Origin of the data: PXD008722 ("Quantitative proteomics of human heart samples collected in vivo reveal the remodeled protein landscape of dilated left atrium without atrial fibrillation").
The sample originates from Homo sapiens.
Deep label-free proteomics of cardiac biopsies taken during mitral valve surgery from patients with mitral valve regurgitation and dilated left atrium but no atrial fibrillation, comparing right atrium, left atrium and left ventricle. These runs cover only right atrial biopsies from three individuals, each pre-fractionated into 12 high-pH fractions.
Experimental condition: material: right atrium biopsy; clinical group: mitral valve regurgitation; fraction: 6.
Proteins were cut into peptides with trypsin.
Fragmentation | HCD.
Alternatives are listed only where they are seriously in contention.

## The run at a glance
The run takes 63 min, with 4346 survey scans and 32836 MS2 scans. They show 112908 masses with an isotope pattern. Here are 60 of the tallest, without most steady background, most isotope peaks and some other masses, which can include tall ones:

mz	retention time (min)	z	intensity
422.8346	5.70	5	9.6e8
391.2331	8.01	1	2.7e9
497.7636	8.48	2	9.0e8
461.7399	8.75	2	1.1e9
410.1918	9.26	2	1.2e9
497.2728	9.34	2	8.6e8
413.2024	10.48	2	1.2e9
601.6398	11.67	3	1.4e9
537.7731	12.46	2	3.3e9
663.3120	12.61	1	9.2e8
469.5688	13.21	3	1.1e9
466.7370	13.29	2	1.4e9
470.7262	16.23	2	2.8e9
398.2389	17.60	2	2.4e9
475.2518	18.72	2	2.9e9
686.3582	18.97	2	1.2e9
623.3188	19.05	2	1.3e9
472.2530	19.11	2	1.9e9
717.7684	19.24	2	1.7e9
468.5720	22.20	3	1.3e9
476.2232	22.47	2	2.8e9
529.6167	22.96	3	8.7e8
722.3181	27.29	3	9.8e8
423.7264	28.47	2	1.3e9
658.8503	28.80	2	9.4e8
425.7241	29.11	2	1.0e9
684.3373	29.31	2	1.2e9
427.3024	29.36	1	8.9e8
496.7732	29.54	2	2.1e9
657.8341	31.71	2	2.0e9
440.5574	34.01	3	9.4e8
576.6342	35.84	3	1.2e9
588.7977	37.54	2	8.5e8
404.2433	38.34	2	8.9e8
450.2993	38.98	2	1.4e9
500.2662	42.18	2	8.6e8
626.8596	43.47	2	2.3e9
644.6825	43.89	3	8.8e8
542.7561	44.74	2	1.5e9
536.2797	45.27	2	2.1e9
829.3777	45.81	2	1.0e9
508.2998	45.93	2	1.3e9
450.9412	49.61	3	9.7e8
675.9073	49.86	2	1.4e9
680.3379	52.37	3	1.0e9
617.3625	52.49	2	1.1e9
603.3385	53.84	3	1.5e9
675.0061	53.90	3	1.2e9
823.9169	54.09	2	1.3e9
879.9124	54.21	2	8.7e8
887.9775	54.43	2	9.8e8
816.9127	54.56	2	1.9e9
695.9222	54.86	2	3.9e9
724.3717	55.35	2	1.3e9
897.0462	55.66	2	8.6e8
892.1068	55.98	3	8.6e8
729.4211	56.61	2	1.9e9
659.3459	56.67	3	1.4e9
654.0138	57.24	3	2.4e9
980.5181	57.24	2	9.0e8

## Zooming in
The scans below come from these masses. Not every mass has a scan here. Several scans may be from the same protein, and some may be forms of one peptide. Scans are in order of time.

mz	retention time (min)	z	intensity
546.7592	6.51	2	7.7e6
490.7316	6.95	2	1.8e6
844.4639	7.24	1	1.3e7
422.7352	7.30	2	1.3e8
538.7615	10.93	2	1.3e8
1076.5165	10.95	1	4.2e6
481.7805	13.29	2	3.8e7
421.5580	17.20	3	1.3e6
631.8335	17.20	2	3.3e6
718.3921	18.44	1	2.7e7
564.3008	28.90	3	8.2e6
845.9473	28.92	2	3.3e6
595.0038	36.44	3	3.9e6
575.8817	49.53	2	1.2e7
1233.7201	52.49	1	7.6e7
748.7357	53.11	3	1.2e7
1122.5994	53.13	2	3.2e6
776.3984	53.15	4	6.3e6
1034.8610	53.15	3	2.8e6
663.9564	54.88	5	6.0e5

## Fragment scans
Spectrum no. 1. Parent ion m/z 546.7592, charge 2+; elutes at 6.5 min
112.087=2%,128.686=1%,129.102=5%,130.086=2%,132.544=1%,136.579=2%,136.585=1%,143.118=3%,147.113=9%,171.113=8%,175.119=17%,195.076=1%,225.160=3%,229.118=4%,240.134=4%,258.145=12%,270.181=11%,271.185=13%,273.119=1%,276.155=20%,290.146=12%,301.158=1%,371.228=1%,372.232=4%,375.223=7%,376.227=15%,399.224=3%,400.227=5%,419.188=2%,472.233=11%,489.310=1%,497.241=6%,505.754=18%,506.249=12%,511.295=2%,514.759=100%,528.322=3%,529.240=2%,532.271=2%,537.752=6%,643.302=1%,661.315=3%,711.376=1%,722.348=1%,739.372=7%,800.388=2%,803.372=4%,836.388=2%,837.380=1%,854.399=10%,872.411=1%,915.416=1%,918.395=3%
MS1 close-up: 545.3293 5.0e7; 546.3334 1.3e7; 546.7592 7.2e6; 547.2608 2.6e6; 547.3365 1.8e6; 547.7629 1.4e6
Ranked matches:
#1 QM(+15.99)RELEDR | probable, 90%
From: Desmin (DES, P17661)
What each peak is: 514.759 [parent-CH4SO^2], 175.119 [y1], 290.146 [y2], 854.399 [b7-CH4SO], 739.372 [b6-CH4SO], 537.752 [parent-H2O^2], 803.372 [b6], 661.315 [y5], 918.395 [b7], 532.271 [y4], 112.087 [imm(R-NH3)], 800.388 [y6-NH3], 419.188 [y3], 643.302 [y5-H2O], 273.119 [y2-NH3]

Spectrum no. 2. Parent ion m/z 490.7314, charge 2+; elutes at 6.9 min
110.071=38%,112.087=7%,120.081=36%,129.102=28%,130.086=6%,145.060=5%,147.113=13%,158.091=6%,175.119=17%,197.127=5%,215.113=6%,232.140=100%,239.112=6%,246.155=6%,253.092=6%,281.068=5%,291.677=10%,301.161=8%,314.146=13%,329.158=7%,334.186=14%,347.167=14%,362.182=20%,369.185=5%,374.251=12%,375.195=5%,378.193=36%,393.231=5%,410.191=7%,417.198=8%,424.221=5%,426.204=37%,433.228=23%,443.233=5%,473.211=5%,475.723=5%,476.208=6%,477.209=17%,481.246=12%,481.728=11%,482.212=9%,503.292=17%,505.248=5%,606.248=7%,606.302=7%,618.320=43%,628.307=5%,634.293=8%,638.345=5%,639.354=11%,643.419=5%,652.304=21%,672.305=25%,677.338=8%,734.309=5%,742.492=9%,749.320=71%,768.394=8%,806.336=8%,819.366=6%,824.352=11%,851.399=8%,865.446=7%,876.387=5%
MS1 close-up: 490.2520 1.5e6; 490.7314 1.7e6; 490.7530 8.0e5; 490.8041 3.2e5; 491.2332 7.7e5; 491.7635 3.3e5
Ranked matches:
#1 SGFGREN(+0.98)GR | confident, 99%
From: 4-trimethylaminobutyraldehyde dehydrogenase (ALDH9A1, P49189)
What each peak is: 232.140 [y2], 749.320 [b7], 120.081 [imm(F)], 672.305 [y6-NH3], 175.119 [y1], 347.167 [y3], 481.728 [parent-H2O^2], 482.212 [parent-NH3^2], 634.293 [b6], 806.336 [b8], 112.087 [imm(R-NH3)], 606.302 [a6], 410.191 [y7-NH3^2], 329.158 [y3-H2O], 215.113 [y2-NH3], 158.091 [y1-NH3], 476.208 [y4], 819.366 [y7-NH3], 876.387 [y8-NH3], 145.060 [b2], 505.248 [b5]

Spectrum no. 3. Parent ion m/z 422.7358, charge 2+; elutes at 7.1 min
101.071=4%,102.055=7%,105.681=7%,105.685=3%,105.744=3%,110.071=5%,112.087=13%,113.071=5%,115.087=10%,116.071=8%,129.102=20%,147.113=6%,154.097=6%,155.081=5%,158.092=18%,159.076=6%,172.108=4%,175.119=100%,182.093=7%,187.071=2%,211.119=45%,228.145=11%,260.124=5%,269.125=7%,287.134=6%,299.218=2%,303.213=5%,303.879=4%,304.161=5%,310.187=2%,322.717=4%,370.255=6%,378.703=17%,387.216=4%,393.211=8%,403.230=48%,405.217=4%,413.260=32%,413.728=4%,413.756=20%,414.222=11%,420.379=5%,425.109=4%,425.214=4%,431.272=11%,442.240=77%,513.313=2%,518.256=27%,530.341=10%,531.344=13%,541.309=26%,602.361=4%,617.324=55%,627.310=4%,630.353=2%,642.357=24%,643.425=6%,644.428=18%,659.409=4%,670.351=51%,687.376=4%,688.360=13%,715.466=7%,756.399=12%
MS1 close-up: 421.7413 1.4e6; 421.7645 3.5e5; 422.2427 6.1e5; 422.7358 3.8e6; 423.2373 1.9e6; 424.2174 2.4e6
Ranked matches:
#1 ARVDVER | confident, 99%
From: Desmin (DES, P17661)
What each peak is: 175.119 [y1], 442.240 [b4], 617.324 [y5], 670.351 [b6], 403.230 [y3], 211.119 [b2-NH3], 518.256 [y4], 541.309 [b5], 642.357 [a6], 158.092 [y1-NH3], 378.703 [y6-NH3^2], 112.087 [imm(R-NH3)], 756.399 [y6-NH3], 228.145 [b2], 414.222 [parent-NH3^2], 102.055 [imm(E)], 287.134 [y2-NH3], 304.161 [y2], 387.216 [y6^2], 425.214 [b4-NH3], 413.728 [parent-H2O^2], 299.218 [a3], 310.187 [b3-NH3], 513.313 [a5]

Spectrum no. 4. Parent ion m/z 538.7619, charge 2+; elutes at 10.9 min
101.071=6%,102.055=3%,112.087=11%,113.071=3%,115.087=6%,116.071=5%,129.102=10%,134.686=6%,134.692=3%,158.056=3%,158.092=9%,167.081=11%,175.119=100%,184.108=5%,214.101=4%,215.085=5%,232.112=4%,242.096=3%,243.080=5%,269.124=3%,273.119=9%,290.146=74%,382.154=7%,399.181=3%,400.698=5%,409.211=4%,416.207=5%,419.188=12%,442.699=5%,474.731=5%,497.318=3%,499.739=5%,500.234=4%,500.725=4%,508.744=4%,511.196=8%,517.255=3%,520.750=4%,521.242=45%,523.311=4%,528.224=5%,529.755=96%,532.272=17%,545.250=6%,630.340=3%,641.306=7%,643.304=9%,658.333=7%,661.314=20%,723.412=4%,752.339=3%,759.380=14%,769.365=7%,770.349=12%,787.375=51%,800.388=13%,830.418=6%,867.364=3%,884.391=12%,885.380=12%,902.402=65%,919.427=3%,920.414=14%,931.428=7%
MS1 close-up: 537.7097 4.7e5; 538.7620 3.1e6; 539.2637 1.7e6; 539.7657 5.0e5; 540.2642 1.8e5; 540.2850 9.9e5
Compared with scan 1, this peptide measures about 15.99 Da lighter. Shared peaks include scan 1's y1, y2, y3, y4 and y5. Moved by the same mass: scan 1's b6 to 787.375, b7 to 902.402.
Ranked matches:
#1 QMRELEDR | confident, 99%
From: Desmin (DES, P17661)
What each peak is: 175.119 [y1], 529.755 [parent-H2O^2], 290.146 [y2], 902.402 [b7], 787.375 [b6], 661.314 [y5], 532.272 [y4], 759.380 [a6], 800.388 [y6-NH3], 884.391 [b7-H2O], 885.380 [b7-NH3], 419.188 [y3], 770.349 [b6-NH3], 112.087 [imm(R-NH3)], 158.092 [y1-NH3], 273.119 [y2-NH3], 643.304 [y5-H2O], 931.428 [y7-NH3], 641.306 [b5-NH3], 769.365 [b6-H2O], 658.333 [b5], 101.071 [a1], 545.250 [b4], 243.080 [b2-NH3], 474.731 [y7^2], 416.207 [b3], 400.698 [y6-NH3^2], 528.224 [b4-NH3], 442.699 [b7-H2O^2], 409.211 [y6^2], 232.112 [a2], 242.096 [b2-H2O], 102.055 [imm(E)], 630.340 [a5], 517.255 [a4], 399.181 [b3-NH3]

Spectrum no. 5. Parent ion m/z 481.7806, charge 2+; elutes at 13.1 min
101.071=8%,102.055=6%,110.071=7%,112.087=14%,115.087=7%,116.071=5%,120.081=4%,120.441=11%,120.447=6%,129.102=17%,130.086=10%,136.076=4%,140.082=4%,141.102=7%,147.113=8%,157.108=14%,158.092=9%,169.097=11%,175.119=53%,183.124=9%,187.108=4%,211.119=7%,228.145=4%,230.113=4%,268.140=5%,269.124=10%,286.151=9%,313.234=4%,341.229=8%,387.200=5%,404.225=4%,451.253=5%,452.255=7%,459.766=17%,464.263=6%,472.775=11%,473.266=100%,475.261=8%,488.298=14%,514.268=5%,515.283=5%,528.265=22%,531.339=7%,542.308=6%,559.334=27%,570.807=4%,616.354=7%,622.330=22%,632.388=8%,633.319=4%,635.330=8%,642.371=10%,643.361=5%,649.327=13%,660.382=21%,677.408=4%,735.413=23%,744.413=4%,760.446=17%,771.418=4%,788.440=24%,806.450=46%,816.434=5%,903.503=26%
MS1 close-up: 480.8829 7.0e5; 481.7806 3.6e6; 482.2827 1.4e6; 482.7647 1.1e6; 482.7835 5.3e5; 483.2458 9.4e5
Ranked matches:
#1 RAIFATQR | confident, 99%
From: Glycogen [starch] synthase, muscle (GYS1, P13807)
What each peak is: 473.266 [parent-NH3^2], 175.119 [y1], 806.450 [y7], 559.334 [b5], 788.440 [b7], 735.413 [y6], 622.330 [y5], 660.382 [b6], 760.446 [a7], 157.108 [y1-H2O], 112.087 [imm(R-NH3)], 488.298 [b4], 472.775 [parent-H2O^2], 642.371 [b6-H2O], 158.092 [y1-NH3], 286.151 [y2-NH3], 101.071 [imm(Q)], 632.388 [a6], 341.229 [b3], 475.261 [y4], 531.339 [a5], 211.119 [b2-NH3], 542.308 [b5-NH3], 387.200 [y3-NH3], 643.361 [b6-NH3], 313.234 [a3], 228.145 [b2], 771.418 [b7-NH3], 120.081 [imm(F)], 230.113 [internal-TQ], 404.225 [y3]

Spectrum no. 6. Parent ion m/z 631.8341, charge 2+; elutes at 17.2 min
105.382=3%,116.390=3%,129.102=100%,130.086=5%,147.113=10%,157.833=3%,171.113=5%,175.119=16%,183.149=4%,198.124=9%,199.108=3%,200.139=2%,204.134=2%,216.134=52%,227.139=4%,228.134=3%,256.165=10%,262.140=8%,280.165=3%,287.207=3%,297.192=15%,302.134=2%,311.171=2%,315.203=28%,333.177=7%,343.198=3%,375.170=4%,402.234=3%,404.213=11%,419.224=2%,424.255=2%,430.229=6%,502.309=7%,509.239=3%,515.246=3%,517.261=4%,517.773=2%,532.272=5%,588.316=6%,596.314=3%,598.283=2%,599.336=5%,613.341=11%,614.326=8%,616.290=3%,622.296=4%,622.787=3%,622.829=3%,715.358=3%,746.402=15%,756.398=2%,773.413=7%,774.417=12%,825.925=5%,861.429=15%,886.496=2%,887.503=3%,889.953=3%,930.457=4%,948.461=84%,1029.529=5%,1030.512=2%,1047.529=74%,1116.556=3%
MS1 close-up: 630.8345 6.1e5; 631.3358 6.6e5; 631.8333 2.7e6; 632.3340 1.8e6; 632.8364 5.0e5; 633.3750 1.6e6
Ranked matches:
#1 SKVSDLTQAAN(+0.98)K | confident, 99%
From: Desmin (DES, P17661)
What each peak is: 129.102 [y1-H2O], 948.461 [y9], 1047.529 [y10], 216.134 [b2], 315.203 [b3], 746.402 [y7], 297.192 [b3-H2O], 861.429 [y8], 404.213 [y4], 147.113 [y1], 198.124 [b2-H2O], 262.140 [y2], 333.177 [y3], 588.316 [y11^2], 430.229 [b8^2], 130.086 [y1-NH3], 1029.529 [y10-H2O], 532.272 [y5], 517.261 [b5], 930.457 [y9-H2O], 616.290 [y6-NH3], 199.108 [b2-NH3], 1116.556 [b11], 343.198 [internal-LTQ], 402.234 [b4], 515.246 [y5-NH3], 287.207 [a3], 622.829 [parent-H2O^2], 302.134 [internal-VSD], 1030.512 [y10-NH3]

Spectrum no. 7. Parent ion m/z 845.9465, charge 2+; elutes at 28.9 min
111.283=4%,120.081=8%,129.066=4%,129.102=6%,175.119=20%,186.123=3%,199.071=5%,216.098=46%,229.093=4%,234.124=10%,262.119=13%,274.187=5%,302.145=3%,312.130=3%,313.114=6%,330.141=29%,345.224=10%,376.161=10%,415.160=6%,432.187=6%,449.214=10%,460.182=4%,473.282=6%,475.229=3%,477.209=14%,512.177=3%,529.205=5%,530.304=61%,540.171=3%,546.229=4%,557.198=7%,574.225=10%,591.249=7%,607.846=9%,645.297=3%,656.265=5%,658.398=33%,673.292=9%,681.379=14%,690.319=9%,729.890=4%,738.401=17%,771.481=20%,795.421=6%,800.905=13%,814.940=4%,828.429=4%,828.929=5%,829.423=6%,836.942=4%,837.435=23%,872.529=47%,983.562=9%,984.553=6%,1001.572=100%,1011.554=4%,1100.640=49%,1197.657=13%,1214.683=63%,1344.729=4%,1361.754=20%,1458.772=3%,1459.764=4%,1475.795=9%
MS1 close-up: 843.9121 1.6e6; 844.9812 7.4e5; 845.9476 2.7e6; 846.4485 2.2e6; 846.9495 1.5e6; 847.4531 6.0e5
Ranked matches:
#1 TNNFNVETLKGQAVR | confident, 99%
From: Glycogen [starch] synthase, muscle (GYS1, P13807) (or a close relative)
What each peak is: 1001.572 [y9], 1214.683 [y11], 530.304 [y5], 1100.640 [y10], 872.529 [y8], 216.098 [b2], 658.398 [y6], 330.141 [b3], 837.435 [parent-NH3^2], 771.481 [y7], 175.119 [y1], 1361.754 [y12], 738.401 [y13^2], 681.379 [y12^2], 477.209 [b4], 1197.657 [y11-NH3], 262.119 [internal-NF], 574.225 [b5-NH3], 449.214 [a4], 345.224 [y3], 234.124 [internal-NF-CO], 376.161 [internal-NNF], 673.292 [b6-NH3], 690.319 [b6], 983.562 [y9-H2O], 607.846 [y11^2], 1475.795 [y13], 120.081 [imm(F)], 591.249 [b5], 473.282 [y4], 313.114 [b3-NH3], 984.553 [y9-NH3], 795.421 [y14^2], 274.187 [y2], 199.071 [b2-NH3], 836.942 [parent-H2O^2], 229.093 [internal-NN], 1344.729 [y12-NH3], 1459.764 [y13-NH3 iso1], 729.890 [y13-NH3^2], 460.182 [b4-NH3], 186.123 [internal-KG], 1458.772 [y13-NH3], 312.130 [b3-H2O], 475.229 [internal-NFNV], 302.145 [a3]

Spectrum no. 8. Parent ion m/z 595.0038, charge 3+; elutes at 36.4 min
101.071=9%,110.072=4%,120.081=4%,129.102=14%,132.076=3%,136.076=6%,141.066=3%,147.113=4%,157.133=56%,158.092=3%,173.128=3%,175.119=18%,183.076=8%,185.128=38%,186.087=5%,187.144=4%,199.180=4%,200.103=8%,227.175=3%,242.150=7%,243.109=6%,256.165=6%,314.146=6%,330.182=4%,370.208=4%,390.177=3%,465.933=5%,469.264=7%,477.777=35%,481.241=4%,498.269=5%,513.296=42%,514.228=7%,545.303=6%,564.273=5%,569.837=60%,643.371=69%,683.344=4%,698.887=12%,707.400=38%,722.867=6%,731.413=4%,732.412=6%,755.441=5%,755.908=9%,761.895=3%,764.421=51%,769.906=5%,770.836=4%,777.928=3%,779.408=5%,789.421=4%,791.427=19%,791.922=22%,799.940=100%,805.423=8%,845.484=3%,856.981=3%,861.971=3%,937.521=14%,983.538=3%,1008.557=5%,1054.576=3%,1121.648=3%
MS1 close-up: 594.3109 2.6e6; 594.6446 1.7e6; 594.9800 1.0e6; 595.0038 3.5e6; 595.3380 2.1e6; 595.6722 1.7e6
Ranked matches:
#1 ALANQFLAPGRVPTTAR | confident, 99%
From: Vesicle transport protein USE1 (USE1, Q9NZ43)
What each peak is: 799.940 [y15^2], 643.371 [y12^2], 569.837 [y11^2], 157.133 [a2], 764.421 [y14^2], 513.296 [y10^2], 185.128 [b2], 707.400 [y13^2], 477.777 [y9^2], 791.922 [y15-NH3^2 iso1], 791.427 [y15-NH3^2], 175.119 [y1], 937.521 [y9-NH3], 698.887 [y13-NH3^2], 101.071 [imm(Q)], 755.908 [y14-NH3^2], 469.264 [y9-NH3^2], 545.303 [y5], 314.146 [internal-ANQ], 256.165 [b3], 243.109 [internal-NQ], 1008.557 [y10-NH3], 186.087 [internal-AN], 498.269 [b5], 120.081 [imm(F)], 481.241 [b5-NH3], 370.208 [b4], 158.092 [y1-NH3], 1121.648 [y11-NH3], 390.177 [internal-NQF], 983.538 [b10]

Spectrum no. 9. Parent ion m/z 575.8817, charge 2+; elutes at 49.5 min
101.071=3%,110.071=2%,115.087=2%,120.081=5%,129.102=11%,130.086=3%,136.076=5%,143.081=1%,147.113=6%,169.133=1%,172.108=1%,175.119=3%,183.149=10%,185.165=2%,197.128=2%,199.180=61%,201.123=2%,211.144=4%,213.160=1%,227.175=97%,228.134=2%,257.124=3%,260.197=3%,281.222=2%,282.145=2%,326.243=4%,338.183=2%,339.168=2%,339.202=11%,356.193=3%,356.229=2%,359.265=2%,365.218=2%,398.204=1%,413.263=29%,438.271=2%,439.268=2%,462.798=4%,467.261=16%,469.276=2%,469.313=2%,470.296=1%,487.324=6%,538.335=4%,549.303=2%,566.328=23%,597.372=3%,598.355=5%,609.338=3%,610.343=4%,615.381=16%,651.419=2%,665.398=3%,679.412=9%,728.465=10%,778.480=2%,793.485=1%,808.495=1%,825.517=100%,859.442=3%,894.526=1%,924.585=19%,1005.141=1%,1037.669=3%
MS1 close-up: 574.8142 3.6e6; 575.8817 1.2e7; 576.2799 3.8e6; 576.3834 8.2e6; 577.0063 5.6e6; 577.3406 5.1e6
Ranked matches:
#1 ILVPIQQVLK | confident, 99%
From: Heat shock 70 kDa protein 13 (HSPA13, P48723)
What each peak is: 825.517 [y7], 227.175 [b2], 199.180 [a2], 413.263 [y7^2], 566.328 [internal-PIQQV], 924.585 [y8], 467.261 [internal-PIQQ], 615.381 [y5], 339.202 [internal-PIQ], 129.102 [y1-H2O], 183.149 [internal-PI-CO], 728.465 [y6], 679.412 [internal-PIQQVL], 147.113 [y1], 487.324 [y4], 598.355 [y5-NH3], 326.243 [b3], 462.798 [y8^2], 211.144 [internal-PI], 260.197 [y2], 130.086 [y1-NH3], 1037.669 [y9], 356.193 [internal-QQV], 257.124 [internal-QQ], 101.071 [imm(Q)], 185.165 [internal-LV-CO], 228.134 [internal-QV], 469.276 [internal-IQQV], 359.265 [y3], 438.271 [internal-VPIQ], 197.128 [internal-VP], 469.313 [y4-H2O], 808.495 [y7-NH3], 169.133 [internal-VP-CO], 470.296 [y4-NH3], 213.160 [internal-LV]

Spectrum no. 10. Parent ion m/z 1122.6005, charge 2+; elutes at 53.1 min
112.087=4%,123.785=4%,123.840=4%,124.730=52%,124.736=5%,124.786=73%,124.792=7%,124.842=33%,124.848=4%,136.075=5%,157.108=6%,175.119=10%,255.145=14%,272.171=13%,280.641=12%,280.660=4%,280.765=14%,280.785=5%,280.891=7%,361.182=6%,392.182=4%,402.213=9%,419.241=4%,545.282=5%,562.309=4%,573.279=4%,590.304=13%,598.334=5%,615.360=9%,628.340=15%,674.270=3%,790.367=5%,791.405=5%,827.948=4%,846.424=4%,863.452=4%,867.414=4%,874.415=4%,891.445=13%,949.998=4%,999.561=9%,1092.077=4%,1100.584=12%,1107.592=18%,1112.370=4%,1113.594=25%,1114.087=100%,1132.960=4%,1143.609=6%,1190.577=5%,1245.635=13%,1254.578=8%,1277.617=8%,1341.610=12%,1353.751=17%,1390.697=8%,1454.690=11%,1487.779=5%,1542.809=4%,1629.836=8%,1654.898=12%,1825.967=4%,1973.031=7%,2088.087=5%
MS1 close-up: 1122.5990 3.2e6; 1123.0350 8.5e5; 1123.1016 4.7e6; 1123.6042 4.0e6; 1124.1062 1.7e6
Ranked matches:
#1 RTFGGAPGFPLGSPLSSPVFPR | probable, 90%
From: Desmin (DES, P17661)
What each peak is: 1114.087 [parent-NH3^2], 1113.594 [parent-H2O^2], 1353.751 [y13], 255.145 [y2-NH3], 891.445 [b9], 272.171 [y2], 1245.635 [b13], 590.304 [b6], 1654.898 [y16], 175.119 [y1], 402.213 [y3-NH3], 615.360 [y5], 999.561 [y9], 1629.836 [b17], 1973.031 [b20], 157.108 [y1-H2O], 1143.609 [y11], 598.334 [y5-NH3], 2088.087 [y21], 863.452 [a9], 1825.967 [b19], 874.415 [b9-NH3], 112.087 [imm(R-NH3)], 419.241 [y3], 562.309 [a6], 573.279 [b6-NH3], 827.948 [y16^2], 1542.809 [b16]

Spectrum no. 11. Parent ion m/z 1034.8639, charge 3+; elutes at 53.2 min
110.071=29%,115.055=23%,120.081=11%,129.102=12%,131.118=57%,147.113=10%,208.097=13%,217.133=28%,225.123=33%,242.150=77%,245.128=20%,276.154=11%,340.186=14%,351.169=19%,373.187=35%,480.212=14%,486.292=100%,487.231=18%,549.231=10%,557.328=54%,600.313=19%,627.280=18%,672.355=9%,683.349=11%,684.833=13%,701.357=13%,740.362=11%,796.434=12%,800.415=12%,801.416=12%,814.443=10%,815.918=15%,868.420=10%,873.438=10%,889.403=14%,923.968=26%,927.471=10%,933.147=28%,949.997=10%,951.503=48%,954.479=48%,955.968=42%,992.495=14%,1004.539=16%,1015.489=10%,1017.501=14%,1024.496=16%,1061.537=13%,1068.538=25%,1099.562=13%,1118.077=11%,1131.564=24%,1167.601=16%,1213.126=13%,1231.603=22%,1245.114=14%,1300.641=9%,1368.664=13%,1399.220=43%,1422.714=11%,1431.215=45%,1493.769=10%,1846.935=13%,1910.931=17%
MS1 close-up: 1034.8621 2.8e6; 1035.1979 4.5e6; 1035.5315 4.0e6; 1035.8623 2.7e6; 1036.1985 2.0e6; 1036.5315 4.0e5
Ranked matches:
#1 IQPFQNLTLHPASSSLHYSLQLFEGM(+15.99)K | confident, 99%
From: Branched-chain-amino-acid aminotransferase, mitochondrial (BCAT2, O15382)
What each peak is: 242.150 [b2], 954.479 [y25^3], 1431.215 [y25^2], 1399.220 [y25-CH4SO^2], 955.968 [y17^2], 373.187 [internal-QPF], 225.123 [b2-NH3], 110.071 [imm(H)], 923.968 [y17-CH4SO^2], 1068.538 [y9], 1131.564 [y20^2], 1231.603 [y10], 600.313 [internal-PFQNL], 351.169 [y3], 487.231 [internal-PFQN], 627.280 [y5], 1910.931 [y17], 1024.496 [y18^2], 1004.539 [y9-CH4SO], 1167.601 [y10-CH4SO], 992.495 [y18-CH4SO^2], 480.212 [y4], 1099.562 [y20-CH4SO^2], 1368.664 [y11], 1061.537 [b19^2], 684.833 [y11^2], 701.357 [internal-PFQNLT], 1846.935 [y17-CH4SO], 129.102 [y1-H2O], 120.081 [imm(F)], 1118.077 [b20^2], 740.362 [y6], 1422.714 [y25-NH3^2], 147.113 [y1], 1015.489 [y18-H2O^2], 868.420 [y7], 1300.641 [y23-NH3^2], 672.355 [b12-NH3^2]

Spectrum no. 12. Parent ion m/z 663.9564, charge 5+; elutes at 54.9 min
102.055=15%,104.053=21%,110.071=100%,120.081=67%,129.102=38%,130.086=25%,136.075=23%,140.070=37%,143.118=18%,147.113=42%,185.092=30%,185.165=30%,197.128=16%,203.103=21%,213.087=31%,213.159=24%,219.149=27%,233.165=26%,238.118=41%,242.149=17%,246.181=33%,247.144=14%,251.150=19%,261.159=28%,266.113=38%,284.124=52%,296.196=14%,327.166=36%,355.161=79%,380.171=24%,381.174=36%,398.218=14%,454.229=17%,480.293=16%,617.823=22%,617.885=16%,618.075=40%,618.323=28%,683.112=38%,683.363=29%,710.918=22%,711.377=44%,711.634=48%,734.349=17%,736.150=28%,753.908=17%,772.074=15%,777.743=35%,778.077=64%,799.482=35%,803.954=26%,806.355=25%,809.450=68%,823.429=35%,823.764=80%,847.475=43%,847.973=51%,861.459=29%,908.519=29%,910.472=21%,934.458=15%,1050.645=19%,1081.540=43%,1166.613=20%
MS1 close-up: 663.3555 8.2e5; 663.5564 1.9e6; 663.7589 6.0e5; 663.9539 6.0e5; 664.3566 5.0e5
Ranked matches:
#1 ETAAVIFLHGLGDTGHSWADALSTIRLPHVK picked at isotope +3 | probable, 90%
From: Acyl-protein thioesterase 2 (LYPLA2, O95372)
What each peak is: 110.071 [imm(H)], 823.764 [y23^3 iso1], 355.161 [b4-H2O], 120.081 [imm(F)], 778.077 [y22^3 iso1], 284.124 [b3-H2O], 847.973 [y15^2 iso1], 847.475 [y15^2], 147.113 [y1], 129.102 [y1-H2O], 777.743 [y22^3], 823.429 [y23^3], 246.181 [y2], 213.087 [b2-H2O], 803.954 [y14^2], 130.086 [y1-NH3], 710.918 [y13^2], 203.103 [a2], 1050.645 [y9], 242.149 [internal-AAV], 454.229 [b5-H2O], 480.293 [y4], 617.885 [y11^2], 102.055 [a1], 398.218 [internal-FLH]

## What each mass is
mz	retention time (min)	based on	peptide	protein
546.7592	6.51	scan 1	QM(+15.99)RELEDR	DES
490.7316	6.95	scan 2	SGFGREN(+0.98)GR	ALDH9A1
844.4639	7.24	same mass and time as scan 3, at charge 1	ARVDVER	DES
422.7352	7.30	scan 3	ARVDVER	DES
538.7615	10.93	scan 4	QMRELEDR	DES
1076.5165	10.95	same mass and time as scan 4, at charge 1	QMRELEDR	DES
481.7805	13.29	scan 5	RAIFATQR	GYS1
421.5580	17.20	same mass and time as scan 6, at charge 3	SKVSDLTQAAN(+0.98)K	DES
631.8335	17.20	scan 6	SKVSDLTQAAN(+0.98)K	DES
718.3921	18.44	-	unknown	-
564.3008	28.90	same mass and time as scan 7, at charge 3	TNNFNVETLKGQAVR	GYS1 (or a close relative)
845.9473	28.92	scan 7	TNNFNVETLKGQAVR	GYS1 (or a close relative)
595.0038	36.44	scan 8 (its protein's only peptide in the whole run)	ALANQFLAPGRVPTTAR	USE1 (rests on one peptide)
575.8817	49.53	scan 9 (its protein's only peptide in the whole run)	ILVPIQQVLK	HSPA13 (rests on one peptide)
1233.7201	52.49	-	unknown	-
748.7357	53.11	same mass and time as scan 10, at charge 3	RTFGGAPGFPLGSPLSSPVFPR	DES
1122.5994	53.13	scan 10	RTFGGAPGFPLGSPLSSPVFPR	DES
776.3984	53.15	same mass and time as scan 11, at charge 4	IQPFQNLTLHPASSSLHYSLQLFEGM(+15.99)K	BCAT2
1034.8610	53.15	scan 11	IQPFQNLTLHPASSSLHYSLQLFEGM(+15.99)K	BCAT2
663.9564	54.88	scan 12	ETAAVIFLHGLGDTGHSWADALSTIRLPHVK picked at isotope +3	LYPLA2

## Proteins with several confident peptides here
- Scans 1, 3, 4, 6 and 10: 4 peptides of Desmin (DES, P17661). These scans cover residues 16-37, 174-180, 298-309 and 348-355 of its 470 residues.
- Scans 5 and 7: 2 peptides of Glycogen [starch] synthase, muscle (GYS1, P13807). These scans cover residues 372-386 and 430-437 of its 737 residues. 1 of the peptides could also come from a close relative.